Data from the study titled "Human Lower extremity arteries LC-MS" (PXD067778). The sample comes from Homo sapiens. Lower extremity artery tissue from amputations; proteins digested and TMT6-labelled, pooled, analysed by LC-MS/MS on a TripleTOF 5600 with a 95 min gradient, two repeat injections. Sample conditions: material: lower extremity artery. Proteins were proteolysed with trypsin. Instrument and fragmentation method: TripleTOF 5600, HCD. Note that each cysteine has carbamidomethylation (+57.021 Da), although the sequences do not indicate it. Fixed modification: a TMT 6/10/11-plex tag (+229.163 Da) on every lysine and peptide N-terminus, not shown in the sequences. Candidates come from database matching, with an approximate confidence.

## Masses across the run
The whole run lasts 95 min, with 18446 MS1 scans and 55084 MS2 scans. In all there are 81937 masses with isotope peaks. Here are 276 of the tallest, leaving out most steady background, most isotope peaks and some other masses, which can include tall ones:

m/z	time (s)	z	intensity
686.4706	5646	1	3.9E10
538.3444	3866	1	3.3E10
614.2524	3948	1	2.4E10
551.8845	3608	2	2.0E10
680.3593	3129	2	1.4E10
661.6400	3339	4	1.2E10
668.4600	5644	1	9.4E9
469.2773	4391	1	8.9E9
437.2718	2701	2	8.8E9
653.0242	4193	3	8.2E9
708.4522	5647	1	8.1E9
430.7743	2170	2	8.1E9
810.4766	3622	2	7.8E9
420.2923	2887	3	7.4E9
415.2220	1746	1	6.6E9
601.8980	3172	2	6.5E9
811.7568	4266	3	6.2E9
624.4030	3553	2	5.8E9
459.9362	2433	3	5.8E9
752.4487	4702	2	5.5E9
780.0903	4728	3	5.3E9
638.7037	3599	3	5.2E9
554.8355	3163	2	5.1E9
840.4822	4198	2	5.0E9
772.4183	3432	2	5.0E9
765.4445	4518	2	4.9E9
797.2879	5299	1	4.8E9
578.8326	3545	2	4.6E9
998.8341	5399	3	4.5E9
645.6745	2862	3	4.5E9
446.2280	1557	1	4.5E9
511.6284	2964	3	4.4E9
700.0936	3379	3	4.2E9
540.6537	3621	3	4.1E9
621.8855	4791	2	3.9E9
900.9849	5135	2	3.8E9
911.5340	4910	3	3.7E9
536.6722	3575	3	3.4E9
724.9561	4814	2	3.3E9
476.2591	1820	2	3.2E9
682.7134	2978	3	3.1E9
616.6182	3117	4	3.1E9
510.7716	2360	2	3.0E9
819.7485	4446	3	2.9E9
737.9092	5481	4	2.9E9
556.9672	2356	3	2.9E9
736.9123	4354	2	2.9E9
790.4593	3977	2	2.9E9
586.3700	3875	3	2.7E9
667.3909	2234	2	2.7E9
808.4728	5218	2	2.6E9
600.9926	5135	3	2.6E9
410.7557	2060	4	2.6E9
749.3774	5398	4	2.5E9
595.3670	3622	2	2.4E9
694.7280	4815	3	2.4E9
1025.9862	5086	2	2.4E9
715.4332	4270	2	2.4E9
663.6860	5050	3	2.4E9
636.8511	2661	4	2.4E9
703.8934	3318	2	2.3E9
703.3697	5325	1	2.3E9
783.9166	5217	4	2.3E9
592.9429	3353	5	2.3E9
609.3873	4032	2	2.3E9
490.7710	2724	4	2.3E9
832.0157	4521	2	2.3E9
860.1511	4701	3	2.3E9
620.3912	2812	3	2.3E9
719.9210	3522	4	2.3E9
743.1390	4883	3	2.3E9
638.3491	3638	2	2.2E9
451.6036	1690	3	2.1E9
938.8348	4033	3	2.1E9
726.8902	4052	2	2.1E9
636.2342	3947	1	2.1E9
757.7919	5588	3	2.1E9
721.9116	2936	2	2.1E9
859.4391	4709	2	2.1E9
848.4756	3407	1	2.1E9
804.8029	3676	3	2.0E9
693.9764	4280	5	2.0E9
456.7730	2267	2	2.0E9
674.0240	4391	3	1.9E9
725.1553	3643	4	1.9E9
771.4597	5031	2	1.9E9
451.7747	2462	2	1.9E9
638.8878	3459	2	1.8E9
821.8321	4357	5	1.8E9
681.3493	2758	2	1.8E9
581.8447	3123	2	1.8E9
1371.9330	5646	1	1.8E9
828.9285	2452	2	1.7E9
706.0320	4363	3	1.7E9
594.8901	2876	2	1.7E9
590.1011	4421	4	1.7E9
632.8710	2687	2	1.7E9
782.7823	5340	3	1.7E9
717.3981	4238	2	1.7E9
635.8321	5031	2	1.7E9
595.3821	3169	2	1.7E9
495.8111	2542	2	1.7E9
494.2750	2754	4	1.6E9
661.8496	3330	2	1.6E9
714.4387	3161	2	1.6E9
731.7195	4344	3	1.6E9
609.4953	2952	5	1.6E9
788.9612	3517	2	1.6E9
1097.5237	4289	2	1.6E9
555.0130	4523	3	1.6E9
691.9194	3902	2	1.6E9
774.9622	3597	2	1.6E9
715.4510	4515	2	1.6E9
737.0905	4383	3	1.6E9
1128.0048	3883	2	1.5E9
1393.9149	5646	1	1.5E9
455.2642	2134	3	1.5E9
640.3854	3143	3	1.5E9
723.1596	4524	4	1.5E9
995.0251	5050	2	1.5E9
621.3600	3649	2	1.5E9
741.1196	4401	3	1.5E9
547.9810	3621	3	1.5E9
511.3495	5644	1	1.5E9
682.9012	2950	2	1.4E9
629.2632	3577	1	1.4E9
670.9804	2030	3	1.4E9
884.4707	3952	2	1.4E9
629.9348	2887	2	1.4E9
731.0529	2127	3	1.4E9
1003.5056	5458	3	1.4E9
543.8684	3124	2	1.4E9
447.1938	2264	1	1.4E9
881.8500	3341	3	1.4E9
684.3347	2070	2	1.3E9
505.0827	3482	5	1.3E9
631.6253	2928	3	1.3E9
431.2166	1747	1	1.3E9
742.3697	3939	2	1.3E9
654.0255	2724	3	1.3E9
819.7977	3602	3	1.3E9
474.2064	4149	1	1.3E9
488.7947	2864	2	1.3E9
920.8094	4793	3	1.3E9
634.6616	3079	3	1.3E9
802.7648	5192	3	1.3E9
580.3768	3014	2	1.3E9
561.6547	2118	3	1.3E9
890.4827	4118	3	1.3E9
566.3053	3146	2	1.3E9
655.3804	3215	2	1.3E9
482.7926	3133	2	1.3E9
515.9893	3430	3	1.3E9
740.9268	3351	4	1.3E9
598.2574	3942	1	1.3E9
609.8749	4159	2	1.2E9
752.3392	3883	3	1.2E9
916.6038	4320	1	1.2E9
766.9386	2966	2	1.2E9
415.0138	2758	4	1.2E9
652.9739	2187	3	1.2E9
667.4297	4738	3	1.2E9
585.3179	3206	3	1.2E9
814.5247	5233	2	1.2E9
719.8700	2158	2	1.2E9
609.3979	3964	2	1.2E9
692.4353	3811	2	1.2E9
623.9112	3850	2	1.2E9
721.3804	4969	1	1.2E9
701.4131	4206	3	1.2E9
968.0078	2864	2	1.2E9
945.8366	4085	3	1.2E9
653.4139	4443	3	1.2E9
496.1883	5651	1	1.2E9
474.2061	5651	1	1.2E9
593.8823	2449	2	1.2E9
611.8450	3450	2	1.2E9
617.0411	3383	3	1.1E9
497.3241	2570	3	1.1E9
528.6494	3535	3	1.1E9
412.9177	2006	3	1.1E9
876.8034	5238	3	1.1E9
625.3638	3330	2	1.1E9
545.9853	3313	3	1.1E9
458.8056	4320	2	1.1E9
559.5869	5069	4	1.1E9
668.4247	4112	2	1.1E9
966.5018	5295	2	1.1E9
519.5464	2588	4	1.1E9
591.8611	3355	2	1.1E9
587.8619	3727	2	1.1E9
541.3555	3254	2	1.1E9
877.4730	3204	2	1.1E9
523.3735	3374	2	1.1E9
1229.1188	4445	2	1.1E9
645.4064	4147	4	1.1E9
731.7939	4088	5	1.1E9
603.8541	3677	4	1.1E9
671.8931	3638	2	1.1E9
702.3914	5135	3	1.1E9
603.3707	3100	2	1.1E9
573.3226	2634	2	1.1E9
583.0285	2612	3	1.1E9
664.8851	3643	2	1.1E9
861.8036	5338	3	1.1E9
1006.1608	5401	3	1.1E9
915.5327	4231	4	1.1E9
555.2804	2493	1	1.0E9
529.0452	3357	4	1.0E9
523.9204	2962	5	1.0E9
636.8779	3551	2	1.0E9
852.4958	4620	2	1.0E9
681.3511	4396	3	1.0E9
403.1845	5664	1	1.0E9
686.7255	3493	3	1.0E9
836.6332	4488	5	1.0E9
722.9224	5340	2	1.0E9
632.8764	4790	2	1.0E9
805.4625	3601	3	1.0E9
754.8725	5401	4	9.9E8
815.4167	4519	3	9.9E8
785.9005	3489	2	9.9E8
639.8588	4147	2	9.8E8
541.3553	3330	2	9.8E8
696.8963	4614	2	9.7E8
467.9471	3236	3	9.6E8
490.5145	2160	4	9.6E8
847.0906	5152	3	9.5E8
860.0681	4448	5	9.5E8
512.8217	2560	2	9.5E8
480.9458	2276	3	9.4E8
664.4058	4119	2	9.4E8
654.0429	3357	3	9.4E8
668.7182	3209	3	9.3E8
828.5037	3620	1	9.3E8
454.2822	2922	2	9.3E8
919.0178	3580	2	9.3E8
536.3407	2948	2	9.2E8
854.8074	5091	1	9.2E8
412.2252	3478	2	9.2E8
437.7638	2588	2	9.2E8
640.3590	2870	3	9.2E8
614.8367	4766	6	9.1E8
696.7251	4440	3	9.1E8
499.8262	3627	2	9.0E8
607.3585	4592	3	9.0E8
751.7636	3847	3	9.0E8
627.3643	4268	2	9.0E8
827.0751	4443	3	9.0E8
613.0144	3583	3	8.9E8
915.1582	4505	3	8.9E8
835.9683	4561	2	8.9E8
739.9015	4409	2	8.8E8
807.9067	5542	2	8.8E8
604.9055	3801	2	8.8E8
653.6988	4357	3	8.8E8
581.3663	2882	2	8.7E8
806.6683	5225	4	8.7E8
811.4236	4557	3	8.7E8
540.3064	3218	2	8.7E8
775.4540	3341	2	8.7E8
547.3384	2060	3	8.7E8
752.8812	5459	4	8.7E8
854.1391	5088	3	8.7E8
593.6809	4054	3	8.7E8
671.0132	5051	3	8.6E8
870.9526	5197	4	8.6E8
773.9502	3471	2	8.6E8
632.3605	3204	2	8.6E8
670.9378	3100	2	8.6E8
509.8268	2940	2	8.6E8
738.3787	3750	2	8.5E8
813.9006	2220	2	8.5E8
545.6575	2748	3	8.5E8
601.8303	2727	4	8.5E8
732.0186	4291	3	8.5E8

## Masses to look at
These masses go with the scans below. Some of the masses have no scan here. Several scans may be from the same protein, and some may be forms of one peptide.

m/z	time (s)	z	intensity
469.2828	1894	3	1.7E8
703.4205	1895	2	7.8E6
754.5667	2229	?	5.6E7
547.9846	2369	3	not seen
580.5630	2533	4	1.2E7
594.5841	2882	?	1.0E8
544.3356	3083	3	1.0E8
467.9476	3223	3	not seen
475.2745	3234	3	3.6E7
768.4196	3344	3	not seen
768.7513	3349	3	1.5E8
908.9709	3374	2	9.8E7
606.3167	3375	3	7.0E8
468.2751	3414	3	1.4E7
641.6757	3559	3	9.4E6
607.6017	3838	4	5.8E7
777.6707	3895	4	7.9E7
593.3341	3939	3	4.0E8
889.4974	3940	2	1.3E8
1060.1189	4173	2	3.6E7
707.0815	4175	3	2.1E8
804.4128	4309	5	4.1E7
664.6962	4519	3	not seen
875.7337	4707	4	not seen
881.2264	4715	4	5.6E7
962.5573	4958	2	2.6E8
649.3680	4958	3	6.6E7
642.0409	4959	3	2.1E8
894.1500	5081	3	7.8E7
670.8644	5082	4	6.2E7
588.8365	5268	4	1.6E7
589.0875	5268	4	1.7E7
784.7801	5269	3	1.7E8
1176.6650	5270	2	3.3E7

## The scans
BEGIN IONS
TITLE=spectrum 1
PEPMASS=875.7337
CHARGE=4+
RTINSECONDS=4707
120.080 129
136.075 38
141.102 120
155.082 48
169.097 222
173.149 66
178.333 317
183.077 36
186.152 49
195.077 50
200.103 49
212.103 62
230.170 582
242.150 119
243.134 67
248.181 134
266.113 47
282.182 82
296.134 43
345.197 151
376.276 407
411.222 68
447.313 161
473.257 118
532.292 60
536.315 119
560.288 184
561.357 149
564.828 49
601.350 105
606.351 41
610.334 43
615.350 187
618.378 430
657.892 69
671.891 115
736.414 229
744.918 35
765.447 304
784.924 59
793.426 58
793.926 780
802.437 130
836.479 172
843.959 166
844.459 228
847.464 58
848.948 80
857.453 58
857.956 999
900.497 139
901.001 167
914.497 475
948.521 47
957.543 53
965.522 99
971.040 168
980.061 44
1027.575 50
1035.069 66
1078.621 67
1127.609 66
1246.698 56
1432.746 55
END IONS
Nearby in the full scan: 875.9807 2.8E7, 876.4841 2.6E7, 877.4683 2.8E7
Possible sequences: {"DQSPGKGTLEDQIIQANPALEAFGNAK": "99%"}
Source protein: Myosin-7 (MYH7, P12883)
Interpreted peaks: 120.08 [imm(F)]; 141.10 [PA-CO internal]; 155.08 [PG internal]; 169.10 [PA internal]; 200.10 [QA internal]; 212.10 [NP internal]; 230.17 [tag ion]; 242.15 [QI internal]; 243.13 [LE internal]; 282.18 [PAL internal]; 345.20 [b1]; 376.28 [y1]; 411.22 [PALE internal]; 447.31 [y2]; 473.26 [b2]; 532.29 [a3]; 536.32 [b6^2]; 560.29 [b3]; 561.36 [y3]; 564.83 [b7^2]; 601.35 [y4-NH3]; 615.35 [b8^2]; 618.38 [y4]; 671.89 [b9^2]; 736.41 [b10^2]; 765.45 [y5]; 784.92 [b11-H2O^2]; 793.93 [b11^2]; 836.48 [y6]; 848.95 [b12-H2O^2]; 857.96 [b12^2]; 914.50 [b13^2]; 948.52 [y23^3]; 957.54 [y16^2]; 965.52 [y7]; 971.04 [b14^2]; 1035.07 [b15^2]; 1127.61 [b17^2]; 1246.70 [y10]

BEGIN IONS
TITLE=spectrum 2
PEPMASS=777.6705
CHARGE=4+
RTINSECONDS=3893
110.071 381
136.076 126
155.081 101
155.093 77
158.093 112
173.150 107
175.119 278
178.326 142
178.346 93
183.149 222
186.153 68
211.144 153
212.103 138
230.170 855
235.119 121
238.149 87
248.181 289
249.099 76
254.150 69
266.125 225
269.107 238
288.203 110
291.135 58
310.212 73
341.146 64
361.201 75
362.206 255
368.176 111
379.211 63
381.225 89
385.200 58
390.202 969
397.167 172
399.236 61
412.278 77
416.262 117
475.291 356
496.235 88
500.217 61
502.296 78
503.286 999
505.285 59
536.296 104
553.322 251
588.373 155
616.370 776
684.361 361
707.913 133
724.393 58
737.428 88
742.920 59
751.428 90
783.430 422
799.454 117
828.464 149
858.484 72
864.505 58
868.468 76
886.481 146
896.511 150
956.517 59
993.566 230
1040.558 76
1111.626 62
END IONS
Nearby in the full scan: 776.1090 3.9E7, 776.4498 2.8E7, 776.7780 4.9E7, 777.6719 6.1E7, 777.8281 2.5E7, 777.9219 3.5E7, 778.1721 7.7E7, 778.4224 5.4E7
Possible sequences: {"CIIPNETKSPGVMDNPLVMHQLR": "99%"}
Source protein: Myosin-7 (MYH7, P12883)
Interpreted peaks: 110.07 [imm(H)]; 155.08 [PG internal]; 158.09 [y1-NH3]; 175.12 [y1]; 183.15 [IP-CO internal]; 211.14 [IP internal]; 212.10 [PN internal]; 230.17 [tag ion]; 254.15 [PGV internal]; 266.13 [HQ internal]; 269.11 [MH internal]; 288.20 [y2]; 310.21 [PLV internal]; 341.15 [PNE internal]; 362.21 [a1]; 368.18 [VMH internal]; 379.21 [HQL internal]; 390.20 [b1]; 397.17 [MHQ internal]; 399.24 [y3-NH3]; 416.26 [y3]; 475.29 [a2]; 496.24 [VMHQ internal]; 500.22 [PGVMD internal]; 503.29 [b2]; 536.30 [y4-NH3]; 553.32 [y4]; 588.37 [a3]; 616.37 [b3]; 684.36 [y5]; 707.91 [b8^2]; 742.92 [b9-NH3^2]; 751.43 [b9^2]; 783.43 [y6]; 799.45 [PNETK internal]; 828.46 [b11^2]; 886.48 [PNETKS internal]; 896.51 [y7]; 956.52 [b6]; 993.57 [y8]

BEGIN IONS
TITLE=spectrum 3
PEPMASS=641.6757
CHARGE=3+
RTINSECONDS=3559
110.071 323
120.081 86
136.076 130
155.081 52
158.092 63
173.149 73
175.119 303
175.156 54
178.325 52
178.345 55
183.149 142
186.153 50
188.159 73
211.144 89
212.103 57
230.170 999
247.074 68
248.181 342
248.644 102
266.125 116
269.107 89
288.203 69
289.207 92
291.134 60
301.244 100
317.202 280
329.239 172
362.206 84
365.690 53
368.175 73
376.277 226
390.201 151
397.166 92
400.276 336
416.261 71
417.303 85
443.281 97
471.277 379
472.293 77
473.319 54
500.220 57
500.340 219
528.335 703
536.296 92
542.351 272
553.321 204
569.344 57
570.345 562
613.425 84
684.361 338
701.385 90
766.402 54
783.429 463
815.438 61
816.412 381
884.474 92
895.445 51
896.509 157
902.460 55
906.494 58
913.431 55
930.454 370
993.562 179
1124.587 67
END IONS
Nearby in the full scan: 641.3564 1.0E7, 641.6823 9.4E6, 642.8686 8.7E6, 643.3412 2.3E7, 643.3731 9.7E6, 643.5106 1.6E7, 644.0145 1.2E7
Relative to scan 2, this peptide measures about 1184.65 Da lighter. Recurring here: that scan's y1, y2, y3, y4, y5, y6, y7 and y8.
Possible sequences: {"SPGVMDNPLVMHQLR": "99%"}
Source protein: Myosin-7 (MYH7, P12883)
Interpreted peaks: 110.07 [imm(H)]; 155.08 [PG internal]; 158.09 [y1-NH3]; 175.12 [y1]; 183.15 [PL-CO internal]; 211.14 [PL internal]; 212.10 [NP internal]; 230.17 [tag ion]; 247.07 [MD internal]; 266.13 [HQ internal]; 269.11 [MH internal]; 288.20 [y2]; 289.21 [a1]; 317.20 [b1]; 368.18 [VMH internal]; 397.17 [MHQ internal]; 416.26 [y3]; 443.28 [a3]; 471.28 [b3]; 500.22 [PGVMD internal]; 536.30 [y4-NH3]; 542.35 [a4]; 553.32 [y4]; 570.35 [b4]; 684.36 [y5]; 701.39 [b5]; 766.40 [y6-NH3]; 783.43 [y6]; 816.41 [b6]; 896.51 [y7]; 902.46 [a7]; 913.43 [b7-NH3]; 930.45 [b7]; 993.56 [y8]

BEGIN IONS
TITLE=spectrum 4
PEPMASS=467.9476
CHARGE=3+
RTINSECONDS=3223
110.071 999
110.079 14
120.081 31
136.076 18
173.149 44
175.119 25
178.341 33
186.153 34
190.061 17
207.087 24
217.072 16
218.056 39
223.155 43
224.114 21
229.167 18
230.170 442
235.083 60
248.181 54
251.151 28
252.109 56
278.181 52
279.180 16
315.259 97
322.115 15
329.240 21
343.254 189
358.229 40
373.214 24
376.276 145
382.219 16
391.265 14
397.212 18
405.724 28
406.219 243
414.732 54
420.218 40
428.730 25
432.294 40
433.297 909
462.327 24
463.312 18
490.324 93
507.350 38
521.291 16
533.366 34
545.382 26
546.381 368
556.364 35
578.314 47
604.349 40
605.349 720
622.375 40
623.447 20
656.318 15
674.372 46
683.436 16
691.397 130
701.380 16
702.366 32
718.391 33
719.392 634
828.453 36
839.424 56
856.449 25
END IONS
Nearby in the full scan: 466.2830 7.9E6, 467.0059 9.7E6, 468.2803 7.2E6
Possible sequences: {"LFDNHLGK": "99%"}
Source protein: Myosin-7 (MYH7, P12883)
Interpreted peaks: 110.07 [imm(H)]; 120.08 [imm(F)]; 223.16 [HL-CO internal]; 224.11 [NH-CO internal]; 230.17 [tag ion]; 251.15 [HL internal]; 252.11 [NH internal]; 315.26 [a1]; 343.25 [b1]; 376.28 [y1]; 420.22 [b5-NH3^2]; 428.73 [b5^2]; 433.30 [y2]; 462.33 [a2]; 490.32 [b2]; 521.29 [y7-H2O^2]; 546.38 [y3]; 605.35 [b3]; 683.44 [y4]; 691.40 [a4]; 701.38 [b4-H2O]; 702.37 [b4-NH3]; 719.39 [b4]; 828.45 [a5]; 839.42 [b5-NH3]; 856.45 [b5]

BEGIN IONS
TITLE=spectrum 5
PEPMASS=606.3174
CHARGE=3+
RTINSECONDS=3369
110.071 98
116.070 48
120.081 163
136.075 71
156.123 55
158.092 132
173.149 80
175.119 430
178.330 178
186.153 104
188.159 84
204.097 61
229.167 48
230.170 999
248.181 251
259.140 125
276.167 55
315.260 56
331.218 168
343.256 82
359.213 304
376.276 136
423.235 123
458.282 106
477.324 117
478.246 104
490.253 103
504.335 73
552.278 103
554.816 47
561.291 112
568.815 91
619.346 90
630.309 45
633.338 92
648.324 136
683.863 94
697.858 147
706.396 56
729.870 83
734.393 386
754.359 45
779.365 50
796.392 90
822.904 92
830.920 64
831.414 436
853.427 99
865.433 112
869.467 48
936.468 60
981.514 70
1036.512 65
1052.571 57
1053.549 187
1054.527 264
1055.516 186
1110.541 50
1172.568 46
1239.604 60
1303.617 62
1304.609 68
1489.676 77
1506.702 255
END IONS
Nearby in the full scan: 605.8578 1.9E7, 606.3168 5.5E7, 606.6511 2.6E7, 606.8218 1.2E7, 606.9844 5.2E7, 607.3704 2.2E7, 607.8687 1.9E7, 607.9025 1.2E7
Possible sequences: {"EMASMKEEFTR": "99%"}
Source protein: Myosin-7 (MYH7, P12883)
Interpreted peaks: 120.08 [imm(F)]; 158.09 [y1-NH3]; 175.12 [y1]; 230.17 [tag ion]; 259.14 [y2-NH3]; 276.17 [y2]; 331.22 [a1]; 359.21 [b1]; 423.24 [y3]; 490.25 [b2]; 552.28 [y4]; 561.29 [b3]; 568.82 [b6^2]; 630.31 [b4-H2O]; 633.34 [b7^2]; 648.32 [b4]; 697.86 [b8^2]; 729.87 [y10^2]; 779.37 [b5]
Probable second peptide in the scan: EVFEMATR (2+, m/z 606.32): 458.28 [b2]; 478.25 [y4]; 734.39 [b4]; 754.36 [y6]; 853.43 [y7]; 865.43 [b5]; 936.47 [b6]

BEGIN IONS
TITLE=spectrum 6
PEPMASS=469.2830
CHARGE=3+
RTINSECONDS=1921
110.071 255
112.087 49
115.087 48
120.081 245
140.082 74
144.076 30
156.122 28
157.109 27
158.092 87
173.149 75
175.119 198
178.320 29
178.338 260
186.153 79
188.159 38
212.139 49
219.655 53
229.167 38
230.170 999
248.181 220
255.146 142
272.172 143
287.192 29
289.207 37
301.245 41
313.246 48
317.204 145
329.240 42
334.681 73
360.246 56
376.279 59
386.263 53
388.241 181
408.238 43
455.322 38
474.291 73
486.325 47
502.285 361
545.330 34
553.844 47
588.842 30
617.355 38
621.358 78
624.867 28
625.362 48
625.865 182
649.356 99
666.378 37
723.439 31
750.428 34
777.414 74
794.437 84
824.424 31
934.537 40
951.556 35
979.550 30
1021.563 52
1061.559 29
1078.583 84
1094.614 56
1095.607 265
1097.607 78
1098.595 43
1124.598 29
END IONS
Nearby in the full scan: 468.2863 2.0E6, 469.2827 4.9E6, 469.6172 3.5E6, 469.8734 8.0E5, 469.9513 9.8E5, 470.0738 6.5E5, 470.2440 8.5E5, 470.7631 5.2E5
Possible sequences: {"SANFQKPR": "99%"}
Source protein: Myosin-7 (MYH7, P12883)
Interpreted peaks: 112.09 [imm(R-NH3)]; 120.08 [imm(F)]; 157.11 [y1-H2O]; 158.09 [y1-NH3]; 175.12 [y1]; 230.17 [tag ion]; 255.15 [y2-NH3]; 272.17 [y2]; 289.21 [a1]; 317.20 [b1]; 360.25 [a2]; 388.24 [b2]; 474.29 [a3]; 502.29 [b3]; 545.33 [y7^2]; 621.36 [a4]; 649.36 [b4]; 777.41 [b5]

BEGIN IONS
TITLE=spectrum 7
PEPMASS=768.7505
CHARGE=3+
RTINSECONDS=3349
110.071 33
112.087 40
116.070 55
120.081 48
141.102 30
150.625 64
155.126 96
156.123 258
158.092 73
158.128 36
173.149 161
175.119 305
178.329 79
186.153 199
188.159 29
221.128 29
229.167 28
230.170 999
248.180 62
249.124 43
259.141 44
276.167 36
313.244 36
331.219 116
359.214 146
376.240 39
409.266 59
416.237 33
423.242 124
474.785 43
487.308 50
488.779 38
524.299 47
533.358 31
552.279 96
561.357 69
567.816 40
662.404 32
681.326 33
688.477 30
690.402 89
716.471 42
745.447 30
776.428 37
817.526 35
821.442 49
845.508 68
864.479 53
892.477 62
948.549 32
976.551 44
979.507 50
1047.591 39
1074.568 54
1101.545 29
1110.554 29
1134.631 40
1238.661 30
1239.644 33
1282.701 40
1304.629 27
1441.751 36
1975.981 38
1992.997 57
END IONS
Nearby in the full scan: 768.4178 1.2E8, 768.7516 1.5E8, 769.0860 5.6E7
Possible sequences: {"EKEMASMKEEFTR via the M+1 peak": "99%"}
Source protein: Myosin-7 (MYH7, P12883)
Interpreted peaks: 112.09 [imm(R-NH3)]; 120.08 [imm(F)]; 158.09 [y1-NH3]; 175.12 [y1]; 230.17 [tag ion]; 259.14 [y2-NH3]; 276.17 [y2]; 331.22 [a1]; 359.21 [b1]; 423.24 [y3]; 488.78 [b4^2]; 524.30 [b5^2]; 552.28 [y4]; 567.82 [b6^2]; 681.33 [y5]; 688.48 [a2]; 716.47 [b2]; 817.53 [a3]; 845.51 [b3]; 976.55 [b4]; 1047.59 [b5]; 1134.63 [b6]; 1239.64 [y8-NH3]

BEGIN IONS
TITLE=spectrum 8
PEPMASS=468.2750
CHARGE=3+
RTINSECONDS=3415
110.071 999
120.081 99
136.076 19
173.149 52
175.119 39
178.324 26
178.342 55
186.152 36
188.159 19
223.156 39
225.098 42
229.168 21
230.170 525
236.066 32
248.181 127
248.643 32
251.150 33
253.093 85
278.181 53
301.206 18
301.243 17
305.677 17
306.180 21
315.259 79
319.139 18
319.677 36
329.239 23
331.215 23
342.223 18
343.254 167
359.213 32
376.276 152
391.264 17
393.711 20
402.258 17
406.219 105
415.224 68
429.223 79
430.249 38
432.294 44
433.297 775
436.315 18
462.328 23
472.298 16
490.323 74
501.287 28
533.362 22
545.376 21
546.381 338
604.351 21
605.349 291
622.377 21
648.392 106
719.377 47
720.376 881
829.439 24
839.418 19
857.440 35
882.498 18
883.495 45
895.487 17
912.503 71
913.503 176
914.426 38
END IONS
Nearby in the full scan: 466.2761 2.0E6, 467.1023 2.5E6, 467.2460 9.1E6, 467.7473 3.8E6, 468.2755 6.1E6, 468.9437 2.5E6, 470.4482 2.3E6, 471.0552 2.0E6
Against scan 4, this peptide measures about 0.98 Da heavier. Shared peaks include scan 4's b1, b2, b3, y1, y2 and y3. Moved by the same mass, divided by the ion's charge: scan 4's b4 to 720.38, b5 to 857.44, b5^2 to 429.22.
Possible sequences: {"LFDN(deam)HLGK": "99%"}
Source protein: Myosin-7 (MYH7, P12883)
Interpreted peaks: 110.07 [imm(H)]; 120.08 [imm(F)]; 223.16 [HL-CO internal]; 225.10 [N(deam)H-CO internal]; 230.17 [tag ion]; 251.15 [HL internal]; 253.09 [N(deam)H internal]; 315.26 [a1]; 342.22 [y4^2]; 343.25 [b1]; 376.28 [y1]; 429.22 [b5^2]; 433.30 [y2]; 462.33 [a2]; 490.32 [b2]; 546.38 [y3]; 605.35 [b3]; 720.38 [b4]; 829.44 [a5]; 839.42 [b5-H2O]; 857.44 [b5]; 895.49 [y6-H2O]

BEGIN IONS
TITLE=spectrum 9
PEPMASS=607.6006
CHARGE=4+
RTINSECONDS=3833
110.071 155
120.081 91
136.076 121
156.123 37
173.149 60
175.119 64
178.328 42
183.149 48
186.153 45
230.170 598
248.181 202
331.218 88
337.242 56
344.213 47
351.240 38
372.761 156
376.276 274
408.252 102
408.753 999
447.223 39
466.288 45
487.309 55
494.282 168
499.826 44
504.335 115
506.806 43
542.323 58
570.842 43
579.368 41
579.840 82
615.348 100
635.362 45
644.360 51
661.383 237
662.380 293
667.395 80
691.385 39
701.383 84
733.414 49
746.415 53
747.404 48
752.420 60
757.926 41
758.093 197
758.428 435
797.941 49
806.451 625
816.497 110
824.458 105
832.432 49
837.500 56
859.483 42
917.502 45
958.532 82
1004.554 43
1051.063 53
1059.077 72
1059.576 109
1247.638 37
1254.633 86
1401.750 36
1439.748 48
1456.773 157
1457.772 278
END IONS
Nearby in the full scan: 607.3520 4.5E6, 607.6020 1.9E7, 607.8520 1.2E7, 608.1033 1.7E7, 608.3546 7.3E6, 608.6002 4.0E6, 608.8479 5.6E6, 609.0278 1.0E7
Possible sequences: none found

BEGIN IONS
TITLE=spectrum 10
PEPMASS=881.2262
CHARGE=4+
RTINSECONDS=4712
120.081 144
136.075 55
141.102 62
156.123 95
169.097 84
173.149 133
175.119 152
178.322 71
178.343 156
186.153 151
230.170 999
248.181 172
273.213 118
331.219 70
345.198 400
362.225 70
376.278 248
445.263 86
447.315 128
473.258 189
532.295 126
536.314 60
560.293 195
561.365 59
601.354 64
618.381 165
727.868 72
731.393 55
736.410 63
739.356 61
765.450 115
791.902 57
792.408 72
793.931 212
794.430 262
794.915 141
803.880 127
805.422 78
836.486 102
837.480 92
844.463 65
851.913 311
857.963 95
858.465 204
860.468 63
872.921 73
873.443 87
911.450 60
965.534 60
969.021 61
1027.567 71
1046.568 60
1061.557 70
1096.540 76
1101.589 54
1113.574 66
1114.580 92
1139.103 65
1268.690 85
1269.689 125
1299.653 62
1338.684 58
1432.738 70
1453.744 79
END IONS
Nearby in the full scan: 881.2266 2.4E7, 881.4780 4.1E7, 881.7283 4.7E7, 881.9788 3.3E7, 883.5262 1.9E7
Against scan 1, this peptide measures about 21.97 Da heavier. Recurring here: scan 1's b11^2, b12^2, y1, y2, y3, y4, y5 and y6. Shifted by that mass: that scan's y10 to 1268.69.
Possible sequences: {"DQSPGKGTLEDQIIQANPALEAFGNAK + a sodium ion in place of a proton (+21.982 Da) (site open)": "90%"}
Source protein: Myosin-7 (MYH7, P12883)
Interpreted peaks: 120.08 [imm(F)]; 230.17 [tag ion]; 345.20 [b1]; 376.28 [y1]; 445.26 [a2]; 447.32 [y2]; 473.26 [b2]; 532.30 [a3]; 536.31 [b6^2]; 560.29 [b3]; 561.37 [y3]; 601.35 [y4-NH3]; 618.38 [y4]; 736.41 [b10^2]; 765.45 [y5]; 793.93 [b11^2]; 794.43 [b11^2+i]; 836.49 [y6]; 857.96 [b12^2]; 1268.69 [y10]; 1269.69 [y10+i]

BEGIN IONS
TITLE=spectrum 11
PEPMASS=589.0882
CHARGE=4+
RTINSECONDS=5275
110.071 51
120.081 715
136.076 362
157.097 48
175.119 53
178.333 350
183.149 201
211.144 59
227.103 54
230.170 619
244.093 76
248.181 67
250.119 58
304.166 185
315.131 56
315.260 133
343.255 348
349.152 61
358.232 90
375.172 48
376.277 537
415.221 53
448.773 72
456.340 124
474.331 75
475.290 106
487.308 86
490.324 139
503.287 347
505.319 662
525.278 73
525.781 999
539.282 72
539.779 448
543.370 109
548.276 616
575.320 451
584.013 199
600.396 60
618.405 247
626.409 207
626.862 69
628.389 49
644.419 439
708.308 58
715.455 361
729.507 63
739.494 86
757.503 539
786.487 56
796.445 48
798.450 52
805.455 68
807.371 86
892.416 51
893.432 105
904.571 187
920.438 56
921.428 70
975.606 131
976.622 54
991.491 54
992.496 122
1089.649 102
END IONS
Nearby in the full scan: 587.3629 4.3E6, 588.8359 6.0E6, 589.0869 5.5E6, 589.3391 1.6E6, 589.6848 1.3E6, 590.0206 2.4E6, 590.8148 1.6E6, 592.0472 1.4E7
Possible sequences: {"LLSTLFANYAGADAPIEK via the M+1 peak": "99%"}
Source protein: Myosin-7 (MYH7, P12883)
Interpreted peaks: 120.08 [imm(F)]; 136.08 [imm(Y)]; 183.15 [PI-CO internal]; 211.14 [PI internal]; 230.17 [tag ion]; 244.09 [GAD internal]; 315.13 [AGAD internal]; 315.26 [a1]; 343.26 [b1]; 349.15 [ANY internal]; 358.23 [y4^2]; 376.28 [y1]; 456.34 [b2]; 487.31 [y2-H2O]; 505.32 [y2]; 543.37 [b3]; 600.40 [y3-H2O]; 618.41 [y3]; 626.41 [b4-H2O]; 644.42 [b4]; 715.46 [y4]; 729.51 [a5]; 739.49 [b5-H2O]; 757.50 [b5]; 786.49 [y5]; 904.57 [b6]; 975.61 [b7]; 1089.65 [b8]

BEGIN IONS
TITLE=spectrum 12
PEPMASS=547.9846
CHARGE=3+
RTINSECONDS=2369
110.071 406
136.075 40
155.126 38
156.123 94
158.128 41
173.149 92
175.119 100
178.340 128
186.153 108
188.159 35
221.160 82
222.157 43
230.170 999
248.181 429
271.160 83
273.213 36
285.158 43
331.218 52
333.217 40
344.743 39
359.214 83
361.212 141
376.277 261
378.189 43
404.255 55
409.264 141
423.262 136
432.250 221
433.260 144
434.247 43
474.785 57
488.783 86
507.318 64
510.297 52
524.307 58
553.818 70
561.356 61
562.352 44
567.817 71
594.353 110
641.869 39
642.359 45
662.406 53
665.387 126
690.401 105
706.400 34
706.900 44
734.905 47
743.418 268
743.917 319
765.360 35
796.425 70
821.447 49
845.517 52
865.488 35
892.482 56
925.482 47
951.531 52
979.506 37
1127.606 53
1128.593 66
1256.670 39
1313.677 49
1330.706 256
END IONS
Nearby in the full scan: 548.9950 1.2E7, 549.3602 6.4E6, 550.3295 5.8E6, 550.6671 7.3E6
Possible sequences: {"EKEMASMK via the M+1 peak": "99%"}
Source protein: Myosin-7 (MYH7, P12883)
Interpreted peaks: 230.17 [tag ion]; 331.22 [a1]; 359.21 [b1]; 376.28 [y1]; 423.26 [b3^2]; 488.78 [b4^2]; 507.32 [y2]; 567.82 [b6^2]; 594.35 [y3]; 641.87 [y7^2]; 665.39 [y4]; 796.43 [y5]; 845.52 [b3]

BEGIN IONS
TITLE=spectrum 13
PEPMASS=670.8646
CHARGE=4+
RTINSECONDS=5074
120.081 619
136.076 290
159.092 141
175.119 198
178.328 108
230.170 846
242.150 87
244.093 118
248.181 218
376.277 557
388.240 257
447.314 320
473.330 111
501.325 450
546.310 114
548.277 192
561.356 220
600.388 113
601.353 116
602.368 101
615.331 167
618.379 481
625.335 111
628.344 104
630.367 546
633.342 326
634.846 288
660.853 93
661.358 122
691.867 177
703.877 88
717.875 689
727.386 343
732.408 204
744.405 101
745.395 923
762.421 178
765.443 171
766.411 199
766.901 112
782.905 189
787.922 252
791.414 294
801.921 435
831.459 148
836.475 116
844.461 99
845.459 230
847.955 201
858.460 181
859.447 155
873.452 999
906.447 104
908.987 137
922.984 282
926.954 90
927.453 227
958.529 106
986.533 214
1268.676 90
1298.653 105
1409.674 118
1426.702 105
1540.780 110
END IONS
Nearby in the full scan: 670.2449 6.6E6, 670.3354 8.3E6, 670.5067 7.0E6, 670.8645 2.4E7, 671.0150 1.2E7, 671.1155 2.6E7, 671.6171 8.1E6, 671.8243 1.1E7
Relative to scan 10, this peptide measures about 841.45 Da lighter. The peaks in common include that scan's y1, y2, y3, y4, y5 and y10.
Possible sequences: {"GTLEDQIIQANPALEAFGNAK, carrying a sodium ion in place of a proton (+21.982 Da) at an undetermined site": "90%"}
Source protein: Myosin-7 (MYH7, P12883) (or a close relative)
Interpreted peaks: 120.08 [imm(F)]; 230.17 [tag ion]; 242.15 [QI internal]; 244.09 [DQ internal]; 376.28 [y1]; 388.24 [b2]; 447.31 [y2]; 473.33 [a3]; 501.33 [b3]; 561.36 [y3]; 601.35 [y4-NH3]; 602.37 [a4]; 618.38 [y4]; 630.37 [b4]; 634.85 [y10^2]; 691.87 [y11^2]; 727.39 [y12^2]; 745.40 [b5]; 765.44 [y5]; 782.91 [y13-NH3^2]; 791.41 [y13^2]; 845.46 [a6]; 847.96 [y14^2]; 873.45 [b6]; 986.53 [b7]; 1268.68 [y10]

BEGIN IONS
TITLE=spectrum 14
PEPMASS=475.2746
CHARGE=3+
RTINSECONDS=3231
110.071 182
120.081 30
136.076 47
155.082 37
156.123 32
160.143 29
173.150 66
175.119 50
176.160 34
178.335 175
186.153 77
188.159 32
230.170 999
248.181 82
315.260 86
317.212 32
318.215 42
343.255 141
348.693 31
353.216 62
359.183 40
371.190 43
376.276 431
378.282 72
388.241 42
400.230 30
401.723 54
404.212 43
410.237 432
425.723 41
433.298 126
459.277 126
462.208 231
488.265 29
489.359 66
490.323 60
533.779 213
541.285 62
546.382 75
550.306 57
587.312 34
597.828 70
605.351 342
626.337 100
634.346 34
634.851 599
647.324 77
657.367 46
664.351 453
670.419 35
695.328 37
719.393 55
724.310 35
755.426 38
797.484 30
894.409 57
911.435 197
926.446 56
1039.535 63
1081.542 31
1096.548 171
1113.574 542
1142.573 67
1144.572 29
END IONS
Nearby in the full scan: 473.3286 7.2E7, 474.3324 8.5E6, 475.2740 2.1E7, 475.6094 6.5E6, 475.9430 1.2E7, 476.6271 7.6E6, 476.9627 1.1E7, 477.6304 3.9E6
Possible sequences: unidentified

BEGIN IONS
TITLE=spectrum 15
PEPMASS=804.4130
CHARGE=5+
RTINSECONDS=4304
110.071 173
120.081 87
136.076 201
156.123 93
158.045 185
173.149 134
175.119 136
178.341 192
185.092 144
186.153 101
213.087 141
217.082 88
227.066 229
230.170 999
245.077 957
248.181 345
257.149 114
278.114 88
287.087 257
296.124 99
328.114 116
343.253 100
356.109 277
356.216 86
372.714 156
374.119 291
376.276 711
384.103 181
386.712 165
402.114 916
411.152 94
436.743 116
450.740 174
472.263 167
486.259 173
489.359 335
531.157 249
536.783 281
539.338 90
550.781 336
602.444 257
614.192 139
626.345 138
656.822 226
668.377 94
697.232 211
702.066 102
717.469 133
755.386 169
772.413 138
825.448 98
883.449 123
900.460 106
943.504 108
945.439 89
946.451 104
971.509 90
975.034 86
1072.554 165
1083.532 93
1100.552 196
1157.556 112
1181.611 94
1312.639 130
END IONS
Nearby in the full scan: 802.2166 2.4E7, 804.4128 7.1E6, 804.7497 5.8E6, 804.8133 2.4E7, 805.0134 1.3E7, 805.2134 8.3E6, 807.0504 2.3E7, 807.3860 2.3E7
Possible sequences: no peptide assigned

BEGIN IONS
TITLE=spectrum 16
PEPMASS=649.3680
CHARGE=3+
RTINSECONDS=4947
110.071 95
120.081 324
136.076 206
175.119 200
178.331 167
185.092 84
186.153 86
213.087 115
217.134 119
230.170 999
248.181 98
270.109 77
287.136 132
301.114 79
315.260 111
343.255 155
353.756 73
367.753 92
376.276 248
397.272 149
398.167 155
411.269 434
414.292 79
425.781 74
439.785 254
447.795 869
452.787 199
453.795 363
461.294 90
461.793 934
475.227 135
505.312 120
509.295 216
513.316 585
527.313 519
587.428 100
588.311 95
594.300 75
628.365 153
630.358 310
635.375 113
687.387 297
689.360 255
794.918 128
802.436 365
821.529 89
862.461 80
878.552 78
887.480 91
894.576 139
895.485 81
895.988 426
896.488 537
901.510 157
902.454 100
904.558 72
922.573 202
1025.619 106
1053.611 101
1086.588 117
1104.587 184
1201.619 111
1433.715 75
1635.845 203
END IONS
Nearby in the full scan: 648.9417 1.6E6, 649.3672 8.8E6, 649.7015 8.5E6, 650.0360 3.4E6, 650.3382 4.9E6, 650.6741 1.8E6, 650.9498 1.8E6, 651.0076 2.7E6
Possible sequences: {"LASADIETYLLEK and a sodium ion in place of a proton (+21.982 Da), position not fixed by the fragments": "30%"}
Source protein: Myosin-7 (MYH7, P12883) (or a close relative), if the peptide is right
Interpreted peaks: 136.08 [imm(Y)]; 230.17 [tag ion]; 315.26 [a1]; 343.26 [b1]; 376.28 [y1]; 414.29 [b2]; 630.36 [y8^2]; 687.39 [b5]

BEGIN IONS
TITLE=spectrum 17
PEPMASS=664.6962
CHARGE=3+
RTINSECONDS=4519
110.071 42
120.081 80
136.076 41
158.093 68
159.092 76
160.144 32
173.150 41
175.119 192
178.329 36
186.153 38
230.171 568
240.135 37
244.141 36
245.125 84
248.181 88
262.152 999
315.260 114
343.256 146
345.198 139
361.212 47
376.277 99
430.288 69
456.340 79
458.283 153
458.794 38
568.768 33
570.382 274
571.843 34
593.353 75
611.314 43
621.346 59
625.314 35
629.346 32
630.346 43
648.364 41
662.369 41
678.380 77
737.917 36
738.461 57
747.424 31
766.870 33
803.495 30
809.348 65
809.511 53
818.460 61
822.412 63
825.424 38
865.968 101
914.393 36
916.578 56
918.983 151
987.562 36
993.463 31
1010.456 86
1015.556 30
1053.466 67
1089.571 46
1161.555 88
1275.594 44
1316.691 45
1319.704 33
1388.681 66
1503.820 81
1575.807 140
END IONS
Possible sequences: {"ILNPAAIPEGQFIDSR with a sodium ion in place of a proton (+21.982 Da) (unlocalised)": "90%"}
Source protein: Myosin-7 (MYH7, P12883)
Interpreted peaks: 120.08 [imm(F)]; 158.09 [y1-NH3]; 175.12 [y1]; 230.17 [tag ion]; 240.14 [PAA internal]; 244.14 [y2-H2O]; 245.13 [y2-NH3]; 262.15 [y2]; 315.26 [a1]; 343.26 [b1]; 456.34 [b2]; 570.38 [b3]; 809.51 [b6]; 822.41 [y7]; 825.42 [y15^2]; 1053.47 [y9-NH3]

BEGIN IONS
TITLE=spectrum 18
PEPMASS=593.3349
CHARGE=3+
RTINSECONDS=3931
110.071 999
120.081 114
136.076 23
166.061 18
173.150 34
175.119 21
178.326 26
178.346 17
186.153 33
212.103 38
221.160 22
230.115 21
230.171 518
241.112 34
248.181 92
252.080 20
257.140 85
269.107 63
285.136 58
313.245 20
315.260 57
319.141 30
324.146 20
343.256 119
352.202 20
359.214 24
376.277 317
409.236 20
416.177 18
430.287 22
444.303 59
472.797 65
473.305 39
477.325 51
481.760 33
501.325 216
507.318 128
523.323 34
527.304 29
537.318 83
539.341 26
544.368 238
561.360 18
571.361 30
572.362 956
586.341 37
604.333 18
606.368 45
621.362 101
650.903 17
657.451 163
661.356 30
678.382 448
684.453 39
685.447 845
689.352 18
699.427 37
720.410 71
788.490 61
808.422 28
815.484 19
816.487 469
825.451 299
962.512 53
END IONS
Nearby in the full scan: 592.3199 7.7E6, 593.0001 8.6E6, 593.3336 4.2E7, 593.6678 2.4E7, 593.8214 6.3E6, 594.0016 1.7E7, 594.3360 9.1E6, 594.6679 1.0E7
Possible sequences: {"LTGAIMHFGNMK": "99%"}
Source protein: Myosin-7 (MYH7, P12883) (or a close relative)
Interpreted peaks: 110.07 [imm(H)]; 120.08 [imm(F)]; 212.10 [TGA-H2O internal]; 230.12 [TGA internal]; 230.17 [tag ion]; 241.11 [MH-CO internal]; 257.14 [HF-CO internal]; 269.11 [MH internal]; 285.14 [HF internal]; 315.26 [a1]; 319.14 [FGN internal]; 343.26 [b1]; 376.28 [y1]; 416.18 [MHF internal]; 444.30 [b2]; 481.76 [y6^2]; 501.33 [b3]; 507.32 [y2]; 544.37 [a4]; 572.36 [b4]; 604.33 [y3-NH3]; 621.36 [y3]; 657.45 [a5]; 661.36 [y4-NH3]; 678.38 [y4]; 685.45 [b5]; 788.49 [a6]; 808.42 [y5-NH3]; 816.49 [b6]; 825.45 [y5]; 962.51 [y6]

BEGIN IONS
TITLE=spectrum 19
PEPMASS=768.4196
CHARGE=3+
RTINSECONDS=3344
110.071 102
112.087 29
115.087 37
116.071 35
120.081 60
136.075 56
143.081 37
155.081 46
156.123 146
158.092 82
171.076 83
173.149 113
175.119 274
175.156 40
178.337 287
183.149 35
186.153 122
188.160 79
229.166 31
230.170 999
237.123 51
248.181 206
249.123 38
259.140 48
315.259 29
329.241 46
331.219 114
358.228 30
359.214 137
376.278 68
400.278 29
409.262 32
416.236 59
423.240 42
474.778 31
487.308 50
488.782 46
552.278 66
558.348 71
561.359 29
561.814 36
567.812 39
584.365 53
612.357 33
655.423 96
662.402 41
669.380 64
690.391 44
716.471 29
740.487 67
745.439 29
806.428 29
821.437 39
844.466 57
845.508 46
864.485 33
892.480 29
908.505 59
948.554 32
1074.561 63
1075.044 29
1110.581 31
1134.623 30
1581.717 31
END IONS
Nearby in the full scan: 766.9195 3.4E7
Compared with scan 5, this peptide measures about 486.31 Da heavier. The peaks in common include that scan's b1, y1, y3 and y4. Moved by the same mass: that scan's b4 to 1134.62 (b6 here).
Possible sequences: {"EKEMASMKEEFTR": "99%"}
Source protein: Myosin-7 (MYH7, P12883)
Interpreted peaks: 112.09 [imm(R-NH3)]; 120.08 [imm(F)]; 158.09 [y1-NH3]; 175.12 [y1]; 230.17 [tag ion]; 259.14 [y2-NH3]; 331.22 [a1]; 359.21 [b1]; 423.24 [y3]; 488.78 [b4^2]; 552.28 [y4]; 567.81 [b6^2]; 716.47 [b2]; 845.51 [b3]; 1134.62 [b6]

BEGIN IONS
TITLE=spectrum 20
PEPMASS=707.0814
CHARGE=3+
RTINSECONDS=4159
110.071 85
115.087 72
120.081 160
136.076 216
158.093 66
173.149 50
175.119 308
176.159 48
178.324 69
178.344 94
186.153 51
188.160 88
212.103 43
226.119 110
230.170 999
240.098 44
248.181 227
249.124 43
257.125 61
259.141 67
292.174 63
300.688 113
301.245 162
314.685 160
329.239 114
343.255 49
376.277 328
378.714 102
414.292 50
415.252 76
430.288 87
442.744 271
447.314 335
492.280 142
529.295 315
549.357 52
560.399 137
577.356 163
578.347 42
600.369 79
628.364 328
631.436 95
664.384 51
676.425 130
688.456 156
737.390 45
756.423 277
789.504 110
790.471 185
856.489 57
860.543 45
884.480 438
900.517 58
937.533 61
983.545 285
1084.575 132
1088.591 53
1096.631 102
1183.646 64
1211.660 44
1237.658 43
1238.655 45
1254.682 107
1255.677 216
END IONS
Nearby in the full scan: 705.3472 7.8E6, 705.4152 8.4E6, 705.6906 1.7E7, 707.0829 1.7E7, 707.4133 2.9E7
Possible sequences: {"GQNVQQVIYATGALAK": "99%"}
Source protein: Myosin-7 (MYH7, P12883)
Interpreted peaks: 136.08 [imm(Y)]; 230.17 [tag ion]; 376.28 [y1]; 415.25 [b2]; 430.29 [y2-NH3]; 447.31 [y2]; 529.30 [b3]; 560.40 [y3]; 600.37 [a4]; 628.36 [b4]; 631.44 [y4]; 688.46 [y5]; 756.42 [b5]; 789.50 [y6]; 856.49 [a6]; 860.54 [y7]; 884.48 [b6]; 983.55 [b7]; 1096.63 [b8]

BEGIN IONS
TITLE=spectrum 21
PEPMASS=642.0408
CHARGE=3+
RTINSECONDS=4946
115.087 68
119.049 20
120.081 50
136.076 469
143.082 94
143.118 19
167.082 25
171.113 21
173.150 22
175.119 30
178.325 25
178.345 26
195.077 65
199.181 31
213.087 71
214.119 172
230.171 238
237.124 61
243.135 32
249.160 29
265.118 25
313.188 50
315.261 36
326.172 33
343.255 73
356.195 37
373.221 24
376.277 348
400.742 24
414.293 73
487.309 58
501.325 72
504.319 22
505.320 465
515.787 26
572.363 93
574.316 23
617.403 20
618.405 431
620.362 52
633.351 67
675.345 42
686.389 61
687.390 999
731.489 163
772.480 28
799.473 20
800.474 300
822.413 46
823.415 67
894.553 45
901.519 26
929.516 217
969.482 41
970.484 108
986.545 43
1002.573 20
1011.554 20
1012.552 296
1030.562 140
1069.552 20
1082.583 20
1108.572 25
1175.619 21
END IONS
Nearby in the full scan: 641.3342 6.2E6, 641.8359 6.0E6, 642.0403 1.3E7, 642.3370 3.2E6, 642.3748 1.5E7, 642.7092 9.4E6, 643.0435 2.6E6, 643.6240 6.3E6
Possible sequences: {"LASADIETYLLEK": "99%"}
Source protein: Myosin-7 (MYH7, P12883) (or a close relative)
Interpreted peaks: 136.08 [imm(Y)]; 230.17 [tag ion]; 237.12 [TY-CO internal]; 243.14 [IE internal]; 265.12 [TY internal]; 315.26 [a1]; 343.26 [b1]; 376.28 [y1]; 414.29 [b2]; 487.31 [y2-H2O]; 501.33 [b3]; 505.32 [y2]; 572.36 [b4]; 618.41 [y3]; 687.39 [b5]; 731.49 [y4]; 772.48 [a6]; 800.47 [b6]; 894.55 [y5]; 901.52 [a7]; 929.52 [b7]; 1002.57 [a8]; 1012.55 [b8-H2O]; 1030.56 [b8]; 1175.62 [b9-H2O]

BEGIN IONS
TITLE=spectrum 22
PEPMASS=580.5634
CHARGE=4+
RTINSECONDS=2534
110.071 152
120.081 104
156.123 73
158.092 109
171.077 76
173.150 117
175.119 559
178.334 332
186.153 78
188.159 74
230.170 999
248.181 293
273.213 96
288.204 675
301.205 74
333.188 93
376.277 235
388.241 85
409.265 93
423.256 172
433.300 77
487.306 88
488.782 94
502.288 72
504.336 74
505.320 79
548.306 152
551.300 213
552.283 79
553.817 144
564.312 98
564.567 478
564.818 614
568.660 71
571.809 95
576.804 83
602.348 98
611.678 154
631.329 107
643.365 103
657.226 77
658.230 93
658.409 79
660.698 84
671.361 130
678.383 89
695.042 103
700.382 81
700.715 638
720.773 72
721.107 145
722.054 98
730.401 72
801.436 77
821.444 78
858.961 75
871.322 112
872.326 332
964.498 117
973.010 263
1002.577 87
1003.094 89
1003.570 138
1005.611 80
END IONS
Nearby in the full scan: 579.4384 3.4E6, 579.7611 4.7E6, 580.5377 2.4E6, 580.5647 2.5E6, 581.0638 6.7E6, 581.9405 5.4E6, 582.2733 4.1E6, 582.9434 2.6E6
Compared with scan 19, the neutral mass is about 15.99 Da heavier. The peaks in common include scan 19's b4^2, y1 and y4.
Possible sequences: {"EKEMASM(ox)KEEFTR": "80%", "EKEM(ox)ASMKEEFTR": "10%"}
Source protein: Myosin-7 (MYH7, P12883)
Interpreted peaks, assuming the first: 120.08 [imm(F)]; 158.09 [y1-NH3]; 175.12 [y1]; 230.17 [tag ion]; 423.26 [b3^2]; 488.78 [b4^2]; 552.28 [y4]; 564.57 [precursor-CH4SO^4]; 564.82 [precursor-CH4SO^4+i]

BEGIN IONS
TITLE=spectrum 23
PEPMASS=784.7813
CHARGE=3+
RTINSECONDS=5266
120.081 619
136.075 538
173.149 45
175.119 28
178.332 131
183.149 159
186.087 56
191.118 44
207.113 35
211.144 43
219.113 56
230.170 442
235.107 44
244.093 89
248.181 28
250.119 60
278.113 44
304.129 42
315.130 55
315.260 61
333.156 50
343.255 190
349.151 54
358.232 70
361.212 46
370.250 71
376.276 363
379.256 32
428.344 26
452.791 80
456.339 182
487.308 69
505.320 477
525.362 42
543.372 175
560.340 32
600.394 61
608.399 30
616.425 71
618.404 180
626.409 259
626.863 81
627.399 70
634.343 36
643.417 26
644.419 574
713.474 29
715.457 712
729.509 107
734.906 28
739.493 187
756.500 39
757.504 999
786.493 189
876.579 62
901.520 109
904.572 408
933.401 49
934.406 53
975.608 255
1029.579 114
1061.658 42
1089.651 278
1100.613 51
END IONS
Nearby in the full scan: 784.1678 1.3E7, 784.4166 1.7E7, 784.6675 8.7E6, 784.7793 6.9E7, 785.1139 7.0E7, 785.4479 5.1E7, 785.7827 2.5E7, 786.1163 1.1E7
Possible sequences: {"LLSTLFANYAGADAPIEK": "99%"}
Source protein: Myosin-7 (MYH7, P12883)
Interpreted peaks: 120.08 [imm(F)]; 136.08 [imm(Y)]; 183.15 [PI-CO internal]; 186.09 [AN internal]; 191.12 [FA-CO internal]; 207.11 [YA-CO internal]; 211.14 [PI internal]; 219.11 [FA internal]; 230.17 [tag ion]; 235.11 [YA internal]; 244.09 [GAD internal]; 250.12 [NY-CO internal]; 278.11 [NY internal]; 315.13 [AGAD internal]; 315.26 [a1]; 333.16 [FAN internal]; 343.26 [b1]; 349.15 [ANY internal]; 358.23 [y4^2]; 376.28 [y1]; 428.34 [a2]; 456.34 [b2]; 487.31 [y2-H2O]; 505.32 [y2]; 525.36 [b3-H2O]; 543.37 [b3]; 600.39 [y3-H2O]; 616.43 [a4]; 618.40 [y3]; 626.41 [b4-H2O]; 644.42 [b4]; 715.46 [y4]; 729.51 [a5]; 739.49 [b5-H2O]; 757.50 [b5]; 786.49 [y5]; 876.58 [a6]; 901.52 [y6]; 904.57 [b6]; 975.61 [b7]; 1029.58 [y8]; 1061.66 [a8]; 1089.65 [b8]; 1100.61 [y9]

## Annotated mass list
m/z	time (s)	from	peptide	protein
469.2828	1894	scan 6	SANFQKPR	MYH7
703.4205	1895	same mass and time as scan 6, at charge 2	SANFQKPR	MYH7
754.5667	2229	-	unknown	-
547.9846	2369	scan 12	EKEMASMK via the M+1 peak	MYH7
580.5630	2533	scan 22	EKEMASM(ox)KEEFTR (site uncertain)	MYH7
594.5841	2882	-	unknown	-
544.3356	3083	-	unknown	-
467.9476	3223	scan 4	LFDNHLGK	MYH7
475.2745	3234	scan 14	unknown	-
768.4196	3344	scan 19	EKEMASMKEEFTR	MYH7
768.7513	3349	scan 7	EKEMASMKEEFTR via the M+1 peak	MYH7
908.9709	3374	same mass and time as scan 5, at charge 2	EMASMKEEFTR	MYH7
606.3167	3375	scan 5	EMASMKEEFTR	MYH7
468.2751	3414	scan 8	LFDN(deam)HLGK	MYH7
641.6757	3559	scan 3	SPGVMDNPLVMHQLR	MYH7
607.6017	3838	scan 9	unknown	-
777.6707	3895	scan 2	CIIPNETKSPGVMDNPLVMHQLR	MYH7
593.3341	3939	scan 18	LTGAIMHFGNMK	MYH7 (or a close relative)
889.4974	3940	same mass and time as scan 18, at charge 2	LTGAIMHFGNMK	MYH7 (or a close relative)
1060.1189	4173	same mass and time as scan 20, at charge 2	GQNVQQVIYATGALAK	MYH7
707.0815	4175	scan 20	GQNVQQVIYATGALAK	MYH7
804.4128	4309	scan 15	unknown	-
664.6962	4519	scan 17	ILNPAAIPEGQFIDSR with a sodium ion in place of a proton (+21.982 Da); the site is not settled	MYH7
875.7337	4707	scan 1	DQSPGKGTLEDQIIQANPALEAFGNAK	MYH7
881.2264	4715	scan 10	DQSPGKGTLEDQIIQANPALEAFGNAK with a sodium ion in place of a proton (+21.982 Da) (unlocalised)	MYH7
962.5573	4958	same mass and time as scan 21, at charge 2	LASADIETYLLEK	MYH7 (or a close relative)
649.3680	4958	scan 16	LASADIETYLLEK, carrying a sodium ion in place of a proton (+21.982 Da) at an undetermined site (only a guess)	MYH7 (or a close relative), if the peptide is right
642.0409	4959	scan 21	LASADIETYLLEK	MYH7 (or a close relative)
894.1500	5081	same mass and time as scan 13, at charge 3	GTLEDQIIQANPALEAFGNAK, carrying a sodium ion in place of a proton (+21.982 Da) at an undetermined site	MYH7 (or a close relative)
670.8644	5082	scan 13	GTLEDQIIQANPALEAFGNAK plus a sodium ion in place of a proton (+21.982 Da), site not determined	MYH7 (or a close relative)
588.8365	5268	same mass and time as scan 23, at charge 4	LLSTLFANYAGADAPIEK	MYH7
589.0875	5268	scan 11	LLSTLFANYAGADAPIEK via the M+1 peak	MYH7
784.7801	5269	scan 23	LLSTLFANYAGADAPIEK	MYH7
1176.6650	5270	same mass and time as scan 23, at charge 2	LLSTLFANYAGADAPIEK	MYH7

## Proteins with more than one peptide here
- Scans 1, 2, 3, 4, 5, 6, 7, 8, 10, 11, 12, 13, 17, 18, 19, 20, 21, 22 and 23: 14 peptides of Myosin-7 (MYH7, P12883). These scans cover residues 208-234, 258-270, 352-363, 414-429, 552-567, 616-633, 672-694, 724-739 and 846-858 of its 1935 residues. 3 of the peptides could also come from a close relative. Scan 16 may belong here too.